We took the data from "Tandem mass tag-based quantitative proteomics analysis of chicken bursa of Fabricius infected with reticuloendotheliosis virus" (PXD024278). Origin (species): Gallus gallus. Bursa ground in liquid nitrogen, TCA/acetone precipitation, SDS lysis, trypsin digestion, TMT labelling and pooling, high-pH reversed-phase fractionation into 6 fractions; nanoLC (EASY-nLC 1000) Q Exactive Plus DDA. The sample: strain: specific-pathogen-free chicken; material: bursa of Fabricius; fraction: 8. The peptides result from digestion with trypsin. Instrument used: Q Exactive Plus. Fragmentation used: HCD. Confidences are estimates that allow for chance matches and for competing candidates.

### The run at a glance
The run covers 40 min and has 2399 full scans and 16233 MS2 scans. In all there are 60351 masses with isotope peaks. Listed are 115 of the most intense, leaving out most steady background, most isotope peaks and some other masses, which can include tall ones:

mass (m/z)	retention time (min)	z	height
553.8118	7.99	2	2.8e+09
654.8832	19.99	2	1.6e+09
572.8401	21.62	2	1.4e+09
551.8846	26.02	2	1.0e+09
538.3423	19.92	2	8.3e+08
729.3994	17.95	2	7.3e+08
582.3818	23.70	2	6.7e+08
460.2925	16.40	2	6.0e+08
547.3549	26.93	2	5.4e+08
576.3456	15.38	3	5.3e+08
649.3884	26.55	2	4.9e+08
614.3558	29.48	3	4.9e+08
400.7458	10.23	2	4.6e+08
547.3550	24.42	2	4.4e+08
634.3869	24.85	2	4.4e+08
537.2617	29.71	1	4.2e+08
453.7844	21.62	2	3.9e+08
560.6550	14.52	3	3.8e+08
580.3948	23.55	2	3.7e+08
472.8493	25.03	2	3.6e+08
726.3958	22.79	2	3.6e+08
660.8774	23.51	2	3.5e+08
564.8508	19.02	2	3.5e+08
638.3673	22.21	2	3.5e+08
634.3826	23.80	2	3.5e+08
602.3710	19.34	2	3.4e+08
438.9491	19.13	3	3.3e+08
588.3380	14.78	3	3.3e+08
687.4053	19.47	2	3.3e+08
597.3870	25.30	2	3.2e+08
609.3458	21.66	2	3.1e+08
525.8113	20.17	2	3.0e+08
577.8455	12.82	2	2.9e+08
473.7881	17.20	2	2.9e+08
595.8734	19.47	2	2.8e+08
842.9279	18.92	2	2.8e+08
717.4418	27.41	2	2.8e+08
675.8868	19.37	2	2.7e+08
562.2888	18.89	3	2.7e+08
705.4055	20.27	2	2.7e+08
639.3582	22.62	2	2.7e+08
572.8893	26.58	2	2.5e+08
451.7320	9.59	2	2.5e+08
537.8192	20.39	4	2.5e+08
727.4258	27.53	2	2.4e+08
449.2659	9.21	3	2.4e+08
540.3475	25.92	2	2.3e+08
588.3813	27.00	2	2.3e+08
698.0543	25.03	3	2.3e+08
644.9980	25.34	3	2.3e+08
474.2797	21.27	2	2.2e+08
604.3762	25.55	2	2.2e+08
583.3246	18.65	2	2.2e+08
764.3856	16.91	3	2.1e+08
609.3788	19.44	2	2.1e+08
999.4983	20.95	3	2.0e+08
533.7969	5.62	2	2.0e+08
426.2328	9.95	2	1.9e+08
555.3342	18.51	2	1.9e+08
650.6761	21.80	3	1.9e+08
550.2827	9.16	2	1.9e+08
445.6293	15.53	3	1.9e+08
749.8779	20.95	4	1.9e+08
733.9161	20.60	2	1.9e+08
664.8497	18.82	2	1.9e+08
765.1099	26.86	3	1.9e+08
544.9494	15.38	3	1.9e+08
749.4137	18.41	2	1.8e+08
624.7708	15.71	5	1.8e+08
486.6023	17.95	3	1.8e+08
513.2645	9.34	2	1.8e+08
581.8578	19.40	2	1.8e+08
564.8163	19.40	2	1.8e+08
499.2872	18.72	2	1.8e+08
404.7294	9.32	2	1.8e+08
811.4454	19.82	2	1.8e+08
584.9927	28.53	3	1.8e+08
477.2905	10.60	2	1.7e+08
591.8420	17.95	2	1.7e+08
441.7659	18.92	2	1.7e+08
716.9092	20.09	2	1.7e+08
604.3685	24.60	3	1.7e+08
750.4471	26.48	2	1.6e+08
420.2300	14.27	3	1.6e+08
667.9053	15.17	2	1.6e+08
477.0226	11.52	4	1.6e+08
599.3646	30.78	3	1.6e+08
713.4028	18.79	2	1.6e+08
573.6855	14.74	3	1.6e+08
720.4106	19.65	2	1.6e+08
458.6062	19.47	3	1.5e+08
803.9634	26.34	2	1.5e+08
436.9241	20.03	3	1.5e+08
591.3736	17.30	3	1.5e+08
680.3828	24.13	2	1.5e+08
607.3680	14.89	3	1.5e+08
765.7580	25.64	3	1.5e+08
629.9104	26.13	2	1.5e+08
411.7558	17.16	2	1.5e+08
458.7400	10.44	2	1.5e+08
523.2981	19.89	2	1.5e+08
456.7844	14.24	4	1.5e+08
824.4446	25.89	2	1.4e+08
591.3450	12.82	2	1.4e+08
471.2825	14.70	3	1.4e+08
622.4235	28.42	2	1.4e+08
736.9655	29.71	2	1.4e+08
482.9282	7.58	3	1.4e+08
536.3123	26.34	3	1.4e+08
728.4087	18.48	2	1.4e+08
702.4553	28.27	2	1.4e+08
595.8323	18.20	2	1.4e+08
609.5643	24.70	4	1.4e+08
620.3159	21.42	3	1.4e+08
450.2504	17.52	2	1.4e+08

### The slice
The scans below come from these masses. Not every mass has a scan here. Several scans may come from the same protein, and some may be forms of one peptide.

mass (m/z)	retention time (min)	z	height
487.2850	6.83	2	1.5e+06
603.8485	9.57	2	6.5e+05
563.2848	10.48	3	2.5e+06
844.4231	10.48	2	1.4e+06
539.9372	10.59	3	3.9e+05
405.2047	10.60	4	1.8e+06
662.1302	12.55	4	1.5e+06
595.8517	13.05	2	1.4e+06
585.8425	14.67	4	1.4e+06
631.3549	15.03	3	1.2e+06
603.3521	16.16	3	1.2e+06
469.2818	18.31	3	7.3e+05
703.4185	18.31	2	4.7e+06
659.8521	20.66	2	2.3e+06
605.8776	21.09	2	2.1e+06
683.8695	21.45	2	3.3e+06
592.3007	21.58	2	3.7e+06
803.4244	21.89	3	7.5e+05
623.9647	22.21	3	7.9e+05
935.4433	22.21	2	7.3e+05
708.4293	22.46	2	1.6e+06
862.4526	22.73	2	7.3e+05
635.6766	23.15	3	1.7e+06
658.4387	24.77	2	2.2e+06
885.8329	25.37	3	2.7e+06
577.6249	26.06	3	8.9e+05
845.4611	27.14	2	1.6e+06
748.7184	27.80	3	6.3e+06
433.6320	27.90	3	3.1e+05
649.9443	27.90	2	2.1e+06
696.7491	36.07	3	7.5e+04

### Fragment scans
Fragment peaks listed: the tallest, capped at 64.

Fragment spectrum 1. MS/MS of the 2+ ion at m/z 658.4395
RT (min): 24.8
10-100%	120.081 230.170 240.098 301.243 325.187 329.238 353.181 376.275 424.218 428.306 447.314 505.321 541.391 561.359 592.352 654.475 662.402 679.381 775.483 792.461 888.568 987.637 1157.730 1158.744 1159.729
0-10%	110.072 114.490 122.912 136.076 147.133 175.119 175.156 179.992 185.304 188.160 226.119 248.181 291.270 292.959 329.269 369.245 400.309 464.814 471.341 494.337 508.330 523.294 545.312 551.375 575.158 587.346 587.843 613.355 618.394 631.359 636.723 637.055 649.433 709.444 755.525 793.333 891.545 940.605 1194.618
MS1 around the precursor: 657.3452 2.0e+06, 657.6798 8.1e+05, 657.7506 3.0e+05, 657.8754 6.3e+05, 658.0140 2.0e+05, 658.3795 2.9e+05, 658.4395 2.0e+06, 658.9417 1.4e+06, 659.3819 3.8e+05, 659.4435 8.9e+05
Interpretation: (tmt)-VVLITGQK(tmt), probability 90%
Protein: ATP-dependent RNA helicase (DDX51, A0A8V1A5D6)
Labelled peaks: 230.170 whole tag, 301.243 a1, 329.238 b1, 376.275 y1, 400.309 a2, 428.306 b2, 541.391 b3, 561.359 y3, 649.433 prec-18^2+, 654.475 b4, 662.402 y4, 755.525 b5, 775.483 y5, 888.568 y6, 940.605 b7, 987.637 y7

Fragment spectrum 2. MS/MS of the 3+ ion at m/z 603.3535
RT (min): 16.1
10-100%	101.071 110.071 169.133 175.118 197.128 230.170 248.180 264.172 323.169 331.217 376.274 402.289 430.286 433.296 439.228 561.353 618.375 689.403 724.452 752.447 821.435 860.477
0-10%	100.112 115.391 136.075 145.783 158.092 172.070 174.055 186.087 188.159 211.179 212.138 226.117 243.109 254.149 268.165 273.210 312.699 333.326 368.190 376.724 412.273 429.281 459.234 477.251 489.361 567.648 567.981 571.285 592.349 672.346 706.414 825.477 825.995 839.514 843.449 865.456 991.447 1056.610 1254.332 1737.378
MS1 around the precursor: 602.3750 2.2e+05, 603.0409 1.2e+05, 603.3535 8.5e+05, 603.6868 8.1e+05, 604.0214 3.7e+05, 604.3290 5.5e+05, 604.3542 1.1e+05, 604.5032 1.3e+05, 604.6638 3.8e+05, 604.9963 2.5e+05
Interpretation: (tmt)-TVPPQPVGNAGQGK(tmt), probability 99%
Protein: Treacle ribosome biogenesis factor 1 (TCOF1, A0A8V0YL15)
Labelled peaks: 101.071 Imm-Q, 158.092 int. NA-28, 169.133 int. VP-28, 172.070 int. GN, 186.087 int. NA, 197.128 int. VP, 226.117 int. PQ, 230.170 whole tag, 243.109 int. GNA, 254.149 int. PVG, 323.169 int. PPQ, 331.217 b1, 368.190 int. PVGN, 376.274 y1, 402.289 a2, 412.273 b2-18, 430.286 b2, 433.296 y2, 439.228 int. PVGNA, 561.353 y3, 618.375 y4, 724.452 a5, 752.447 b5, 843.449 y7-17, 860.477 y7

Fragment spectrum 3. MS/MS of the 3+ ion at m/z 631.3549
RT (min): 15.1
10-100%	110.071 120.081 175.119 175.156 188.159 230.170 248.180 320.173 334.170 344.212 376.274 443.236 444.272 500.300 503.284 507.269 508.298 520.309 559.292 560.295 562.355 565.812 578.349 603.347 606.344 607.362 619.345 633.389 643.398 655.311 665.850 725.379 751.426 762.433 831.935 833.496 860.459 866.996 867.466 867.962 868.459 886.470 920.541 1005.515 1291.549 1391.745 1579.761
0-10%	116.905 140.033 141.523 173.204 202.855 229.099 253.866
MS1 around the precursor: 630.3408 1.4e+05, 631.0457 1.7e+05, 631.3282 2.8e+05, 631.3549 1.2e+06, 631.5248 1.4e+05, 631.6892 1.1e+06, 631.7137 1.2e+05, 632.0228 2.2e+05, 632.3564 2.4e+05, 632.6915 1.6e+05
Interpretation: (tmt)-NK(tmt)ADQDEAWK(tmt), probability 95%
Protein: Glutamate carboxypeptidase 2 (FOLH1, A0A8V0XXK2)
Labelled peaks: 230.170 whole tag, 344.212 b1, 376.274 y1, 444.272 b4^2+, 508.298 b5^2+, 562.355 y2, 565.812 b6^2+, 633.389 y3, 665.850 b8^2+, 762.433 y4, 1005.515 y6

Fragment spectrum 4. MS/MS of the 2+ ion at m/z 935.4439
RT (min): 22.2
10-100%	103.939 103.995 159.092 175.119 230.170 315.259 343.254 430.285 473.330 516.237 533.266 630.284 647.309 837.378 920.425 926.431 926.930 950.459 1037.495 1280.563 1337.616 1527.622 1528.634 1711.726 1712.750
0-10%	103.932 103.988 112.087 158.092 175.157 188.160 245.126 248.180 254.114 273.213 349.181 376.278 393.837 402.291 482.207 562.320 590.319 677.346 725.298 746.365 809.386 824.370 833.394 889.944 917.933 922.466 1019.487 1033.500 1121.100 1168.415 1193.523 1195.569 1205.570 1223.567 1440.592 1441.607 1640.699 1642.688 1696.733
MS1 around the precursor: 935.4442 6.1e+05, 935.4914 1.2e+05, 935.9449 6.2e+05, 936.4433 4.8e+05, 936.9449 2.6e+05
Interpretation: (tmt)-LSC(cam)SC(cam)ISWNPSSSR, probability 99%
Protein: SEH1 like nucleoporin (SEH1L, A0A8V0X4F6)
Labelled peaks: 112.087 Imm-R-17, 158.092 y1-17, 159.092 Imm-W, 175.119 y1, 230.170 whole tag, 245.126 y2-17, 315.259 a1, 343.254 b1, 349.181 y3, 402.291 a2, 430.285 b2, 516.237 y5-17, 533.266 y5, 562.320 a3, 590.319 b3, 630.284 y6-17, 647.309 y6, 677.346 b4, 809.386 a5, 833.394 y7, 837.378 b5, 920.425 y8, 922.466 a6, 926.431 prec-18^2+, 926.930 prec-17^2+, 950.459 b6, 1019.487 b7-18, 1033.500 y9, 1037.495 b7, 1193.523 y10, 1195.569 a8, 1205.570 b8-18, 1223.567 b8, 1280.563 y11, 1337.616 b9, 1440.592 y12, 1441.607 y12 isotope, 1527.622 y13, 1528.634 y13 isotope

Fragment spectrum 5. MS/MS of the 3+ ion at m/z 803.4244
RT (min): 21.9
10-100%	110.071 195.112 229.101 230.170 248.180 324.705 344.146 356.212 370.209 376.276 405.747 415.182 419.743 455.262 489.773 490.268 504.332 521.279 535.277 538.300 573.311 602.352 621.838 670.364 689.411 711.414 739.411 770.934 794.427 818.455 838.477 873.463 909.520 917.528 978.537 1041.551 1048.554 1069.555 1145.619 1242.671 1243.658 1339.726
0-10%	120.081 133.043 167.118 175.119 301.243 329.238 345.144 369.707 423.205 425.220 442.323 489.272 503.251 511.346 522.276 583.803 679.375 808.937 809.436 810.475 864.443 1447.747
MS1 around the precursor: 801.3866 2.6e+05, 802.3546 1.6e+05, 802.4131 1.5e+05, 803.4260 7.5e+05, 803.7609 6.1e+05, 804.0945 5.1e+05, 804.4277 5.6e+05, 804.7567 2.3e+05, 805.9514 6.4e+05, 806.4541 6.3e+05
Interpretation: (tmt)-VLC(cam)HVAC(cam)PPPMVEGQQK(tmt), probability 99%
Protein: Vir like m6A methyltransferase associated (VIRMA, A0A1D5PLG6)
Labelled peaks: 110.071 Imm-H, 133.043 Imm-C(cam), 167.118 int. PP-28, 195.112 int. PP, 229.101 int. PM, 230.170 whole tag, 301.243 a1, 329.238 b1, 370.209 b4^2+, 376.276 y1, 419.743 b5^2+, 423.205 int. PPPM, 425.220 int. PPMV, 442.323 b2, 455.262 b6^2+, 504.332 y2, 522.276 int. PPPMV, 535.277 b7^2+, 573.311 y8^2+, 583.803 b8^2+, 602.352 b3, 621.838 y9^2+, 670.364 y10^2+, 689.411 y4, 711.414 a4, 739.411 b4, 818.455 y5, 838.477 b5, 909.520 b6, 917.528 y6, 1041.551 a7, 1048.554 y7, 1069.555 b7, 1145.619 y8, 1242.671 y9, 1339.726 y10

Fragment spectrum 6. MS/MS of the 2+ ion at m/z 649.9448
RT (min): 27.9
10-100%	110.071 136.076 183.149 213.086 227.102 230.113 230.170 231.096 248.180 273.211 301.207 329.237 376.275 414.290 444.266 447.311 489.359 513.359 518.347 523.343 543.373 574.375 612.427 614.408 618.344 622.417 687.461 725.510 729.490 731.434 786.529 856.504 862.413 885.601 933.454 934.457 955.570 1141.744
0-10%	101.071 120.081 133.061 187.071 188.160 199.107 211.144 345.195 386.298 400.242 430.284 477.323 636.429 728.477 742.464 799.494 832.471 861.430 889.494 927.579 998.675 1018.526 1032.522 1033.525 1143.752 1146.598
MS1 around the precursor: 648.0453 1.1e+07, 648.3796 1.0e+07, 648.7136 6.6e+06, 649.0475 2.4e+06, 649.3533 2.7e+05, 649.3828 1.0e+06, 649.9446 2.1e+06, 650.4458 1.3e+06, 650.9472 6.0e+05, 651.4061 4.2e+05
Interpretation: (tmt)-ALVVLPTK(tmt), probability 99%
Protein: ATP-dependent RNA helicase (DDX51, A0A8V1A5D6)
Labelled peaks: 183.149 int. LP-28, 199.107 int. PT, 211.144 int. LP, 230.170 whole tag, 273.211 a1, 301.207 b1, 376.275 y1, 386.298 a2, 414.290 b2, 477.323 y2, 513.359 b3, 574.375 y3, 612.427 b4, 687.461 y4, 725.510 b5, 786.529 y5, 885.601 y6, 998.675 y7

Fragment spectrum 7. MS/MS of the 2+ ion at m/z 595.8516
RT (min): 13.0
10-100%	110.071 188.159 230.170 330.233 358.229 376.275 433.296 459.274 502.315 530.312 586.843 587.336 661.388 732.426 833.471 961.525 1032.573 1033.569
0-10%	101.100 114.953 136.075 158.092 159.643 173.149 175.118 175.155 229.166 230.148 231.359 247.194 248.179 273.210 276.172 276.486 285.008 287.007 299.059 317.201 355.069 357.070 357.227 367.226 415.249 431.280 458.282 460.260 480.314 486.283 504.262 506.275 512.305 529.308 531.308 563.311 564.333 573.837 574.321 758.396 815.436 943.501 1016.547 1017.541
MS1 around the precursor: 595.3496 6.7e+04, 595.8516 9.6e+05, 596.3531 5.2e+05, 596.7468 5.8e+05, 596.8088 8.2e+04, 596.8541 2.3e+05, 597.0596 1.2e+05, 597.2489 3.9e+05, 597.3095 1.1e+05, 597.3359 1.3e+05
Interpretation: (tmt)-QTAPMGK(tmt), probability 99%
Protein: Treacle ribosome biogenesis factor 1 (TCOF1, A0A8V0YL15)
Labelled peaks: 230.170 whole tag, 330.233 a1, 358.229 b1, 376.275 y1, 431.280 a2, 433.296 y2, 459.274 b2, 502.315 a3, 512.305 b3-18, 530.312 b3, 564.333 y3, 586.843 prec-18^2+, 587.336 prec-17^2+, 661.388 y4, 732.426 y5, 758.396 b5, 833.471 y6

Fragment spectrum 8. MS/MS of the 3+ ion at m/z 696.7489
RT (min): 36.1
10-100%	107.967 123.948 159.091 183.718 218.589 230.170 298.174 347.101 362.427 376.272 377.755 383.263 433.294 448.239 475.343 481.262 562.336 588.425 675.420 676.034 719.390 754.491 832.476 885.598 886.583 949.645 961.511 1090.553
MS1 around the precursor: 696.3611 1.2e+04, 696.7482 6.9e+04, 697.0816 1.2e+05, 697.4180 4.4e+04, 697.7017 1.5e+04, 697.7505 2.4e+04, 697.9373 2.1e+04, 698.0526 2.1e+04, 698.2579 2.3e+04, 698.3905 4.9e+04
Interpretation: (tmt)-W(diox)VTALEEIPSLIVK(tmt), probability 90%
Protein: Vir like m6A methyltransferase associated (VIRMA, A0A1D5PLG6)
Labelled peaks: 159.091 Imm-W, 230.170 whole tag, 298.174 int. IPS, 376.272 y1, 448.239 b1, 475.343 y2, 588.425 y3, 719.390 b4, 832.476 b5, 885.598 y6, 961.511 b6, 1090.553 b7

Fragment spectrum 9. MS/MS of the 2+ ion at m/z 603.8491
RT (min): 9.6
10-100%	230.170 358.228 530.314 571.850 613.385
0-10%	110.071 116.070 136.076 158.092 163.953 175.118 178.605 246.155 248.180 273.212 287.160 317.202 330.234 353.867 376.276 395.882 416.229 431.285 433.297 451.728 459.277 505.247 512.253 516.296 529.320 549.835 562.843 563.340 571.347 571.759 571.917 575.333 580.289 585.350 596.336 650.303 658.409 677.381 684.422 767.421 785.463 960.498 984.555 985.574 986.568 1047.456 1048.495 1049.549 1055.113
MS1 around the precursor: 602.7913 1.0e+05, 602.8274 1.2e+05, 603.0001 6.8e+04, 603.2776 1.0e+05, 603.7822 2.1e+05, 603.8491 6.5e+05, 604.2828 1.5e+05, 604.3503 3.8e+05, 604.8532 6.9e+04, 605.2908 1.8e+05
Relative to scan 7, this peptide measures about 16.00 Da heavier. Shared peaks include scan 7's b1, b2, b3, y1 and y2. Moved by the same mass: that scan's y4 to 677.381.
Interpretation: (tmt)-QTAPM(ox)GK(tmt), probability 90%
Protein: Treacle ribosome biogenesis factor 1 (TCOF1, A0A8V0YL15)
Labelled peaks: 230.170 whole tag, 330.234 a1, 358.228 b1, 376.276 y1, 416.229 y6-18^2+, 431.285 a2, 433.297 y2, 459.277 b2, 530.314 b3, 571.850 prec-64^2+, 613.385 y4-64, 677.381 y4, 684.422 y5-64, 767.421 b6-64

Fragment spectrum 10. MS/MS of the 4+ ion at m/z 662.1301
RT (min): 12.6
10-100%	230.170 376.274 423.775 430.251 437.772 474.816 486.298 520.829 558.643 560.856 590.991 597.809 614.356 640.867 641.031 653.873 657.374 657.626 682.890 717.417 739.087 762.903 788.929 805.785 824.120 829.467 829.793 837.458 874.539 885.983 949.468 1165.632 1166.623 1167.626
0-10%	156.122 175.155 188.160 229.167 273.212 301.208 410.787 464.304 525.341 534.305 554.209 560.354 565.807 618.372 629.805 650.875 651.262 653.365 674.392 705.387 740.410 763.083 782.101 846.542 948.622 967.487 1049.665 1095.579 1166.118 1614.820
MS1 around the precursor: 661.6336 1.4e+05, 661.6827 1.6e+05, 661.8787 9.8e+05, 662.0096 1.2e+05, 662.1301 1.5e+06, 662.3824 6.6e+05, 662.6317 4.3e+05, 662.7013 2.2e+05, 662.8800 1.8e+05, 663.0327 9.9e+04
Interpretation: (tmt)-AESK(tmt)PPPDEDATGASK(tmt)K(tmt) selected as M+1, probability 99%
Protein: Treacle ribosome biogenesis factor 1 (TCOF1, A0A8V0YL15)
Labelled peaks: 230.170 whole tag, 273.212 a1, 301.208 b1, 376.274 y1, 410.787 y3^2+, 430.251 b2, 437.772 b4^2+, 474.816 y5^2+, 486.298 b5^2+, 525.341 y6^2+, 554.209 int. PPDED, 558.643 y12^3+, 560.856 y7^2+, 590.991 y13^3+, 618.372 y8^2+, 640.867 b8^2+, 651.262 int. PPPDED, 657.374 prec-18^4+, 657.626 prec-17^4+, 682.890 y9^2+, 705.387 b9^2+, 739.087 y15^3+, 740.410 y10^2+, 762.903 b10^2+, 782.101 y16^3+, 788.929 y11^2+, 837.458 y12^2+, 846.542 a4, 874.539 b4, 885.983 y13^2+, 948.622 y5, 1049.665 y6

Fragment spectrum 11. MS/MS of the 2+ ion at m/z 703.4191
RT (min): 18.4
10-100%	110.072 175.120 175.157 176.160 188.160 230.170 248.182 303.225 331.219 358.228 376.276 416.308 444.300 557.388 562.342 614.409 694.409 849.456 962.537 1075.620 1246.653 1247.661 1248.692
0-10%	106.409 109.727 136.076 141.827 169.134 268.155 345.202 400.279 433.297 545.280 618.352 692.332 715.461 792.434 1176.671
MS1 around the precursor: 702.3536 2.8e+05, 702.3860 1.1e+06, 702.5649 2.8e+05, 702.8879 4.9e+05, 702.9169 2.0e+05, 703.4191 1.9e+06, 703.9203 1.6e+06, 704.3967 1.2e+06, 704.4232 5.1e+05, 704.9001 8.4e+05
Interpretation: (tmt)-TIIGTEGEK(tmt), probability 99%
Protein: U3 small nucleolar RNA-associated protein 25 homolog (UTP25, Q5ZLG3)
Labelled peaks: 230.170 whole tag, 303.225 a1, 331.219 b1, 376.276 y1, 416.308 a2, 444.300 b2, 557.388 b3, 562.342 y3, 614.409 b4, 694.409 prec-18^2+, 715.461 b5, 792.434 y5, 849.456 y6, 962.537 y7, 1075.620 y8

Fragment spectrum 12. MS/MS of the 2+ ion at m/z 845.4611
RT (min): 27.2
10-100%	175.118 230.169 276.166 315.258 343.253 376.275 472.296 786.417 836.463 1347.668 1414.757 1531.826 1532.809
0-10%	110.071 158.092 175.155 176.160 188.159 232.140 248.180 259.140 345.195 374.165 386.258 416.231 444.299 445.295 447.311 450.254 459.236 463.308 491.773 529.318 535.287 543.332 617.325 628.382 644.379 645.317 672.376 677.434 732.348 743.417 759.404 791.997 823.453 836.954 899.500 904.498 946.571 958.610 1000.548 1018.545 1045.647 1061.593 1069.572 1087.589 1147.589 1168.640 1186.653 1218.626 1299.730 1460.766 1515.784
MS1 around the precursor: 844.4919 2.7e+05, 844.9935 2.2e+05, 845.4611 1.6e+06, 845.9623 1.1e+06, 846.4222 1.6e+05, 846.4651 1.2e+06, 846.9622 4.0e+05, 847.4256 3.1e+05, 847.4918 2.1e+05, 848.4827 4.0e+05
Interpretation: (tmt)-IEAENLTSVIDTR, probability 99%
Protein: U3 small nucleolar RNA-associated protein 25 homolog (UTP25, Q5ZLG3)
Labelled peaks: 158.092 y1-17, 175.118 y1, 230.169 whole tag, 259.140 y2-17, 276.166 y2, 315.258 a1, 343.253 b1, 374.165 y3-17, 444.299 a2, 472.296 b2, 543.332 b3, 644.379 a4, 672.376 b4, 786.417 b5, 836.463 prec-18^2+, 836.954 prec-17^2+, 899.500 b6, 904.498 y8, 1000.548 b7, 1018.545 y9, 1069.572 b8-18, 1087.589 b8, 1147.589 y10, 1168.640 b9-18, 1186.653 b9, 1218.626 y11, 1299.730 b10, 1347.668 y12, 1414.757 b11

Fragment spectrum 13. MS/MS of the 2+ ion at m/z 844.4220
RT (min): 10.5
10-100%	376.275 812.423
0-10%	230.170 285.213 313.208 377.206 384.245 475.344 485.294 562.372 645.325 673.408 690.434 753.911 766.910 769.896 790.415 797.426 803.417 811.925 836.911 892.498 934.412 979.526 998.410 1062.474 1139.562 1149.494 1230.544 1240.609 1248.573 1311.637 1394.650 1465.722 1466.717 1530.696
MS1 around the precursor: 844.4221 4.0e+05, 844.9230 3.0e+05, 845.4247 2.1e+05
Interpretation: (tmt)-M(ox)ATC(cam)SSDQSVK(tmt), probability 99%
Protein: SEH1 like nucleoporin (SEH1L, A0A8V0X4F6)
Labelled peaks: 230.170 whole tag, 376.275 y1, 377.206 b1, 384.245 b2-64, 475.344 y2, 485.294 b3-64, 562.372 y3, 645.325 b4-64, 673.408 y4-17, 690.434 y4, 812.423 prec-64^2+, 892.498 y6, 934.412 b7-64, 979.526 y7, 998.410 b7, 1062.474 b8-64, 1139.562 y8, 1240.609 y9, 1248.573 b10-64, 1311.637 y10

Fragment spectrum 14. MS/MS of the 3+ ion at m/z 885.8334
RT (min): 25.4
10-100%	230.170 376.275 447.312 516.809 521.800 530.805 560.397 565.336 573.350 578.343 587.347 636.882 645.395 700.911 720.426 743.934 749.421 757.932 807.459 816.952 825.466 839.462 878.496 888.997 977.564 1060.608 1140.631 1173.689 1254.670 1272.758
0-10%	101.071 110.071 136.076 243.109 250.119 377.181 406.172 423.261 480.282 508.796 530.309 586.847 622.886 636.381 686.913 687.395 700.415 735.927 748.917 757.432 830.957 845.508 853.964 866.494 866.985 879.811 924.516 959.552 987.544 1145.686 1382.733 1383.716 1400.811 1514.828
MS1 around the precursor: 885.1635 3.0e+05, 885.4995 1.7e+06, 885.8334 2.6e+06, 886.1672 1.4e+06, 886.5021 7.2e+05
Interpretation: (tmt)-K(tmt)EENTLVQNYVASC(cam)IAK(tmt) selected as M+1, probability 99%
Protein: B-TFIID TATA-box binding protein associated factor 1 (BTAF1, A0A1D5P1T4)
Labelled peaks: 101.071 Imm-Q, 136.076 Imm-Y, 230.170 whole tag, 243.109 int. QN, 376.275 y1, 377.181 int. NYV, 406.172 int. QNY, 423.261 b3^2+, 447.312 y2, 480.282 b4^2+, 521.800 b5-18^2+, 530.805 b5^2+, 560.397 y3, 578.343 b6-18^2+, 587.347 b6^2+, 636.882 b7^2+, 700.911 b8^2+, 720.426 y4, 749.421 b9-17^2+, 757.932 b9^2+, 807.459 y5, 830.957 b10-17^2+, 839.462 b10^2+, 845.508 b3, 878.496 y6, 888.997 b11^2+, 924.516 b12^2+, 959.552 b4, 977.564 y7, 1060.608 b5, 1140.631 y8, 1145.686 a6, 1173.689 b6, 1254.670 y9, 1272.758 b7, 1382.733 y10, 1400.811 b8

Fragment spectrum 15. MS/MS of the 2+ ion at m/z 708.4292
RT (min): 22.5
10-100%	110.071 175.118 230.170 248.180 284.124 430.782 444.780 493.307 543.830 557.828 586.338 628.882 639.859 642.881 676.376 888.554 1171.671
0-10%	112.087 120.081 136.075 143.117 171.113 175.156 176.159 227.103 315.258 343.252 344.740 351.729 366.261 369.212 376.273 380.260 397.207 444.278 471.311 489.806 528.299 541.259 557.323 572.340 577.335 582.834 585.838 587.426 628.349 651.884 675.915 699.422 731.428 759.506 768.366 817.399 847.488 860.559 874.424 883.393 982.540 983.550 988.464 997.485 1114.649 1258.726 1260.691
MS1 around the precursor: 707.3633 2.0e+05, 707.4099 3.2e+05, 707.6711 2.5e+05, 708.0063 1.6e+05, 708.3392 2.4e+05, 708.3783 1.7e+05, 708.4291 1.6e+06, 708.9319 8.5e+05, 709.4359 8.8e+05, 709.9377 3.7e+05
Interpretation: (tmt)-K(tmt)TAEPEGLL, probability 90%
Protein: Treacle ribosome biogenesis factor 1 (TCOF1, A0A8V0YL15)
Labelled peaks: 143.117 int. GL-28, 171.113 int. GL, 227.103 int. EP, 230.170 whole tag, 284.124 int. PEG, 397.207 int. PEGL, 444.780 b4^2+, 493.307 b5^2+, 528.299 y5, 557.828 b6^2+, 577.335 b7-18^2+, 586.338 b7^2+, 587.426 b1, 642.881 b8^2+, 699.422 prec-18^2+, 759.506 b3, 860.559 a4, 888.554 b4, 1114.649 b6, 1171.671 b7

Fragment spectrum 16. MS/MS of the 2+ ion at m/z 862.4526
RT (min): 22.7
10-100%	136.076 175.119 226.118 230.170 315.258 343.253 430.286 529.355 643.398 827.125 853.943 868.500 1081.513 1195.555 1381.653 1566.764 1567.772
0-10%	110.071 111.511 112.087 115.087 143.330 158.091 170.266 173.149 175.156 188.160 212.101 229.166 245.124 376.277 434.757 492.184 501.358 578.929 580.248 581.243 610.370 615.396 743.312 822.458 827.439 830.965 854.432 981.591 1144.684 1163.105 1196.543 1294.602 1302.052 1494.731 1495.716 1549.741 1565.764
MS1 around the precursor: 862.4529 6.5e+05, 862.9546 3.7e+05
Interpretation: (tmt)-ISVNPQLYAC(cam)SSR, probability 99%
Protein: Kinetochore associated 1 (KNTC1, A0A8V1A857)
Labelled peaks: 112.087 Imm-R-17, 136.076 Imm-Y, 158.091 y1-17, 175.119 y1, 212.101 int. NP, 226.118 int. PQ, 230.170 whole tag, 245.124 y2-17, 315.258 a1, 343.253 b1, 430.286 b2, 492.184 y4-17, 501.358 a3, 529.355 b3, 580.248 y5, 643.398 b4, 743.312 y6, 853.943 prec-17^2+, 868.500 b6, 981.591 b7, 1081.513 y9, 1195.555 y10, 1381.653 y12

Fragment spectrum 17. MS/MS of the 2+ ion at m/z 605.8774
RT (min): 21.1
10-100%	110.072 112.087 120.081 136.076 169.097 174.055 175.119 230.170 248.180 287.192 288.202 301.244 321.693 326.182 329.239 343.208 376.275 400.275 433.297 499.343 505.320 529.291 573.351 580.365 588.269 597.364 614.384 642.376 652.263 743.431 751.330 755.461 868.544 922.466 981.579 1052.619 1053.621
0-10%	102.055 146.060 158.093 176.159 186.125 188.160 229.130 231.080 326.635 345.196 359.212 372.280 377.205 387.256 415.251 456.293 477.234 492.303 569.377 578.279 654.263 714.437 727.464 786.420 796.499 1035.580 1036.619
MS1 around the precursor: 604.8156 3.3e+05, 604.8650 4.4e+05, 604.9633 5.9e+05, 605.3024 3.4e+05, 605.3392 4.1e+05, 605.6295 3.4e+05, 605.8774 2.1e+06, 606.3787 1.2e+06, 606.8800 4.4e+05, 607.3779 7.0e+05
Interpretation: (tmt)-GQNLLLPAR, probability 99%
Protein: Kinetochore associated 1 (KNTC1, A0A8V1A857)
Labelled peaks: 112.087 Imm-R-17, 158.093 y1-17, 175.119 y1, 229.130 y2-17, 230.170 whole tag, 287.192 b1, 326.182 y3-17, 343.208 y3, 387.256 a2, 415.251 b2, 456.293 y4, 529.291 b3, 569.377 y5, 597.364 prec-17^2+, 614.384 a4, 642.376 b4, 727.464 a5, 755.461 b5, 796.499 y7, 868.544 b6

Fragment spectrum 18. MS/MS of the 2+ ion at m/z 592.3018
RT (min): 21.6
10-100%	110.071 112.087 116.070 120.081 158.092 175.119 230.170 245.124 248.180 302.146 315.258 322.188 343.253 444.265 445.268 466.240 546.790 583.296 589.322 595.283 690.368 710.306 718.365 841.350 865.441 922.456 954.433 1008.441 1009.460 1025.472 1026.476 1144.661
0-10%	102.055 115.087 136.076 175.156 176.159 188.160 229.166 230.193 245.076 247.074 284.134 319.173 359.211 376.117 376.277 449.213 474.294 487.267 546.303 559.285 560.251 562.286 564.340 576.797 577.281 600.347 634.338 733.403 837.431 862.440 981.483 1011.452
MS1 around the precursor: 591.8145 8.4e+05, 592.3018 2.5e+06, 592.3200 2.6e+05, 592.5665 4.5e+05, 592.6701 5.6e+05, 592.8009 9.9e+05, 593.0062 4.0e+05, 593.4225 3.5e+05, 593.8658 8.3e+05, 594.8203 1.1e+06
Interpretation: none found

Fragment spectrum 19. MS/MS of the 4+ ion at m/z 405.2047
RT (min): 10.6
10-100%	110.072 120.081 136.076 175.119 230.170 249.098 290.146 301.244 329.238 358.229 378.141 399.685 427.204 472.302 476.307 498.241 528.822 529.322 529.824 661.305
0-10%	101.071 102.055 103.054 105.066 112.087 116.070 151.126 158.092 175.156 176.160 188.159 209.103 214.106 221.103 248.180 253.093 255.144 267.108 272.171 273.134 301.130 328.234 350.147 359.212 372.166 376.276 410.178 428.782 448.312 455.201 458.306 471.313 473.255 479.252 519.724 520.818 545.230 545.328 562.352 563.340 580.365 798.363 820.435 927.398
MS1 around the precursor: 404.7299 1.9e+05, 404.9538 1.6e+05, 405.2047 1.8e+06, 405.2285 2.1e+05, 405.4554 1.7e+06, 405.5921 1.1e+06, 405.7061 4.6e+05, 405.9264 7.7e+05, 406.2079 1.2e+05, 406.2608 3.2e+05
Interpretation: (tmt)-VFSQEHYAHDR, probability 99%
Protein: 2-(3-amino-3-carboxypropyl)histidine synthase subunit 1 (DPH1, Q5ZHX9)
Labelled peaks: 101.071 Imm-Q, 102.055 Imm-E, 110.072 Imm-H, 112.087 Imm-R-17, 120.081 Imm-F, 136.076 Imm-Y, 158.092 y1-17, 175.119 y1, 209.103 int. AH, 214.106 y3^2+, 230.170 whole tag, 249.098 int. EH-18, 253.093 int. HD, 267.108 int. EH, 273.134 int. HY-28, 290.146 y2, 301.130 int. HY, 301.244 a1, 329.238 b1, 372.166 int. HYA, 399.685 y6^2+, 410.178 y3-17, 427.204 y3, 448.312 a2, 455.201 y7-18^2+, 476.307 b2, 479.252 b6^2+, 498.241 y4, 519.724 y8-17^2+, 545.328 b3-18, 563.340 b3, 661.305 y5, 798.363 y6, 820.435 b5, 927.398 y7

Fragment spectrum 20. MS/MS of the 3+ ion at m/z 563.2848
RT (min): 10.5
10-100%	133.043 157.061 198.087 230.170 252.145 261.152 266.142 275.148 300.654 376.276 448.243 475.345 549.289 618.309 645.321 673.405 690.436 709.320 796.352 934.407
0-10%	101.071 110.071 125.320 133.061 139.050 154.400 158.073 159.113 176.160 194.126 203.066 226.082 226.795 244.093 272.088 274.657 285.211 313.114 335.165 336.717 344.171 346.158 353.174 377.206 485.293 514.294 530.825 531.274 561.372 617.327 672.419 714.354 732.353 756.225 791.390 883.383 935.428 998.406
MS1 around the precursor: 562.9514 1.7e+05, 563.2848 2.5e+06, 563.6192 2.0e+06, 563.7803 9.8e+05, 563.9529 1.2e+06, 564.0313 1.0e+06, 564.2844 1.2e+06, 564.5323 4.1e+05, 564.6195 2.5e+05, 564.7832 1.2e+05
Same neutral mass as scan 13, at another charge and at about the same time. Recurring here: scan 13's b1, b7, y1, y2 and y4.
Interpretation: (tmt)-M(ox)ATC(cam)SSDQSVK(tmt), probability 99%
Protein: SEH1 like nucleoporin (SEH1L, A0A8V0X4F6)
Labelled peaks: 101.071 Imm-Q, 133.043 Imm-C(cam), 203.066 int. SD, 230.170 whole tag, 244.093 int. DQ, 336.717 y4-18^2+, 376.276 y1, 377.206 b1, 448.243 b2, 475.345 y2, 485.293 b3-64, 531.274 b3-18, 549.289 b3, 645.321 b4-64, 672.419 y4-18, 673.405 y4-17, 690.436 y4, 709.320 b4, 732.353 b5-64, 796.352 b5, 883.383 b6, 934.407 b7-64, 998.406 b7

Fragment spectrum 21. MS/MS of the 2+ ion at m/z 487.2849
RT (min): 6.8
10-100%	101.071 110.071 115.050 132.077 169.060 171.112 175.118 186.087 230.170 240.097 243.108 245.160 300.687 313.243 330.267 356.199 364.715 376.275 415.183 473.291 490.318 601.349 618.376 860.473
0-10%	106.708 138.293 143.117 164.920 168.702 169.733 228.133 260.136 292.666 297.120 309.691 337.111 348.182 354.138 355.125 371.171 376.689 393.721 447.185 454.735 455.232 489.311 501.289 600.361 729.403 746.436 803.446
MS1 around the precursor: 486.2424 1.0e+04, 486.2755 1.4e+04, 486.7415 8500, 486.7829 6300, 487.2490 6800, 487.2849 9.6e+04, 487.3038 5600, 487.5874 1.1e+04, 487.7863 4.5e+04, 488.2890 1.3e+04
Interpretation: IGGQQNK(tmt), probability 99%
Protein: Macrophage migration inhibitory factor (MIF, Q02960)
Labelled peaks: 101.071 Imm-Q, 115.050 int. GG, 143.117 a2, 171.112 b2, 186.087 int. GQ, 228.133 b3, 230.170 whole tag, 243.108 int. QN, 376.275 y1, 393.721 y5-17^2+, 473.291 y2-17, 490.318 y2, 600.361 y3-18, 601.349 y3-17, 618.376 y3, 729.403 y4-17, 746.436 y4, 803.446 y5, 860.473 y6

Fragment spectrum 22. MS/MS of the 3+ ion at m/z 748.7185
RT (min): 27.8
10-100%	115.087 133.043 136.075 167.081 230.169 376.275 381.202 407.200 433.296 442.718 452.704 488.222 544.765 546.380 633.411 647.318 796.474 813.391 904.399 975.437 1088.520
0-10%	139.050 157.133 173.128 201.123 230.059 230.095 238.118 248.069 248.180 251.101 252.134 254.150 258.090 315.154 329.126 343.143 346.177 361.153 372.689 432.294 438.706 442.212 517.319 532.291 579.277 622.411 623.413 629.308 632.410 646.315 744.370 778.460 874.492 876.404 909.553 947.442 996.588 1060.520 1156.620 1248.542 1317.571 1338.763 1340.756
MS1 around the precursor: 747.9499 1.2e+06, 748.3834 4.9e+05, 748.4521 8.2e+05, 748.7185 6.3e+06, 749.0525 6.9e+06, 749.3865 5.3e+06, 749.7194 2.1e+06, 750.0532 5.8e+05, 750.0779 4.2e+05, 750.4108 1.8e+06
Interpretation: (tmt)-GGSTDPC(cam)ALC(cam)SLYSIGK(tmt), probability 99%
Protein: Macrophage migration inhibitory factor (MIF, Q02960)
Labelled peaks: 133.043 Imm-C(cam), 136.075 Imm-Y, 173.128 int. SL-28, 201.123 int. SL, 230.059 int. C(cam)S-18, 230.095 int. PC(cam)-28, 230.169 whole tag, 248.069 int. C(cam)S, 251.101 int. YS, 258.090 int. PC(cam), 329.126 int. PC(cam)A, 343.143 int. LC(cam)S-18, 361.153 int. LC(cam)S, 376.275 y1, 433.296 y2, 442.212 int. PC(cam)AL, 532.291 b4, 546.380 y3, 629.308 b5-18, 633.411 y4, 647.318 b5, 744.370 b6, 778.460 y5-18, 796.474 y5, 876.404 a7, 904.399 b7, 909.553 y6, 947.442 a8, 975.437 b8, 996.588 y7, 1060.520 a9, 1088.520 b9, 1156.620 y8, 1248.542 b10, 1317.571 b11-18

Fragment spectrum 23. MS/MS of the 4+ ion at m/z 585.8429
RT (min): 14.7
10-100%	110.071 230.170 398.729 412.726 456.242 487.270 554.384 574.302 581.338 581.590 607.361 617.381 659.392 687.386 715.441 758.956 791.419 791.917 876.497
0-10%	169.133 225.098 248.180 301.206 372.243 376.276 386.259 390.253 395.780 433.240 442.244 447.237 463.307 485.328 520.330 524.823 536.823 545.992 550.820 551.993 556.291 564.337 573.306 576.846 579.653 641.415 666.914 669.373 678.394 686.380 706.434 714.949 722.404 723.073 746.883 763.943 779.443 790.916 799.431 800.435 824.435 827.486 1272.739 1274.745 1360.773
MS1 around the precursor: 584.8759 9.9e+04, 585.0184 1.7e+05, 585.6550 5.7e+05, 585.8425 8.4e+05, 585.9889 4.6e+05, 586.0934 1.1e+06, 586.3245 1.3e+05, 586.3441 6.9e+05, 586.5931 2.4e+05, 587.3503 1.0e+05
Interpretation: (tmt)-AAN(deam)SLHSPVK(tmt)PTASGSK(tmt), probability 99%
Protein: Treacle ribosome biogenesis factor 1 (TCOF1, A0A8V0YL15)
Labelled peaks: 110.071 Imm-H, 225.098 int. HS, 230.170 whole tag, 301.206 b1, 372.243 b2, 376.276 y1, 412.726 b6^2+, 447.237 b7-18^2+, 456.242 b7^2+, 463.307 y2, 487.270 b3, 520.330 y3, 551.993 y12^3+, 554.384 int. PVK(tmt), 556.291 b4-18, 574.302 b4, 581.338 prec-18^4+, 581.590 prec-17^4+, 607.361 y4, 617.381 y8^2+, 641.415 int. SPVK(tmt), 659.392 a5, 666.914 y9^2+, 669.373 b5-18, 678.394 y5, 687.386 b5, 706.434 y10-18^2+, 715.441 y10^2+, 758.956 y11^2+, 779.443 y6, 827.486 y12^2+, 876.497 y7

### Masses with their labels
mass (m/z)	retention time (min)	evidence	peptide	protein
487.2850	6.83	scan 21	IGGQQNK(tmt)	MIF
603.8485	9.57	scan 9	(tmt)-QTAPM(ox)GK(tmt)	TCOF1
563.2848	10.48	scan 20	(tmt)-M(ox)ATC(cam)SSDQSVK(tmt)	SEH1L
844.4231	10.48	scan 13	(tmt)-M(ox)ATC(cam)SSDQSVK(tmt)	SEH1L
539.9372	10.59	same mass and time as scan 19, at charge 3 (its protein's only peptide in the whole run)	(tmt)-VFSQEHYAHDR	DPH1 (rests on one peptide)
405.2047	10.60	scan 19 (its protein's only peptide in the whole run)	(tmt)-VFSQEHYAHDR	DPH1 (rests on one peptide)
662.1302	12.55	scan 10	(tmt)-AESK(tmt)PPPDEDATGASK(tmt)K(tmt) selected as M+1	TCOF1
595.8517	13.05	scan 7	(tmt)-QTAPMGK(tmt)	TCOF1
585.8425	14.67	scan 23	(tmt)-AAN(deam)SLHSPVK(tmt)PTASGSK(tmt)	TCOF1
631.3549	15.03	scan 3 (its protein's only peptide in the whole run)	(tmt)-NK(tmt)ADQDEAWK(tmt)	FOLH1 (rests on one peptide)
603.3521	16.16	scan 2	(tmt)-TVPPQPVGNAGQGK(tmt)	TCOF1
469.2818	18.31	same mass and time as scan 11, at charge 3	(tmt)-TIIGTEGEK(tmt)	UTP25
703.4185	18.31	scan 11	(tmt)-TIIGTEGEK(tmt)	UTP25
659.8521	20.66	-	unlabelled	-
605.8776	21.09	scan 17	(tmt)-GQNLLLPAR	KNTC1
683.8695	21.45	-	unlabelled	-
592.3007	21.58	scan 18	unlabelled	-
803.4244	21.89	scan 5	(tmt)-VLC(cam)HVAC(cam)PPPMVEGQQK(tmt)	VIRMA
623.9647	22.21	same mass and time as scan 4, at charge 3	(tmt)-LSC(cam)SC(cam)ISWNPSSSR	SEH1L
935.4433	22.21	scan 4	(tmt)-LSC(cam)SC(cam)ISWNPSSSR	SEH1L
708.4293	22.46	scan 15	(tmt)-K(tmt)TAEPEGLL	TCOF1
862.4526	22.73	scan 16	(tmt)-ISVNPQLYAC(cam)SSR	KNTC1
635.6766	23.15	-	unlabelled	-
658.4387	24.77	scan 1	(tmt)-VVLITGQK(tmt)	DDX51
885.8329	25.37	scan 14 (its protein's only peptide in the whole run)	(tmt)-K(tmt)EENTLVQNYVASC(cam)IAK(tmt) selected as M+1	BTAF1 (rests on one peptide)
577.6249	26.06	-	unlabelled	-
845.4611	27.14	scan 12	(tmt)-IEAENLTSVIDTR	UTP25
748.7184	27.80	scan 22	(tmt)-GGSTDPC(cam)ALC(cam)SLYSIGK(tmt)	MIF
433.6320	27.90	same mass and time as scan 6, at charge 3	(tmt)-ALVVLPTK(tmt)	DDX51
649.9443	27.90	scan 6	(tmt)-ALVVLPTK(tmt)	DDX51
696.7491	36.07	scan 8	(tmt)-W(diox)VTALEEIPSLIVK(tmt)	VIRMA

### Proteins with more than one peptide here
- Scans 1 and 6: 2 peptides of ATP-dependent RNA helicase (DDX51, A0A8V1A5D6). These scans cover residues 291-298 and 319-326 of its 676 residues.
- Scans 2, 7, 9, 10, 15 and 23: 5 peptides of Treacle ribosome biogenesis factor 1 (TCOF1, A0A8V0YL15). These scans cover residues 223-239, 697-703, 818-831, 873-889 and 1098-1106 of its 1106 residues.
- Scans 4, 13 and 20: 2 peptides of SEH1 like nucleoporin (SEH1L, A0A8V0X4F6). These scans cover residues 27-37 and 198-211 of its 395 residues.
- Scans 5 and 8: 2 peptides of Vir like m6A methyltransferase associated (VIRMA, A0A1D5PLG6). These scans cover residues 404-417 and 944-960 of its 1821 residues.
- Scans 11 and 12: 2 peptides of U3 small nucleolar RNA-associated protein 25 homolog (UTP25, Q5ZLG3). These scans cover residues 472-480 and 597-609 of its 772 residues.
- Scans 16 and 17: 2 peptides of Kinetochore associated 1 (KNTC1, A0A8V1A857). These scans cover residues 49-61 and 1256-1264 of its 2235 residues.
- Scans 21 and 22: 2 peptides of Macrophage migration inhibitory factor (MIF, Q02960). These scans cover residues 51-74 of its 115 residues.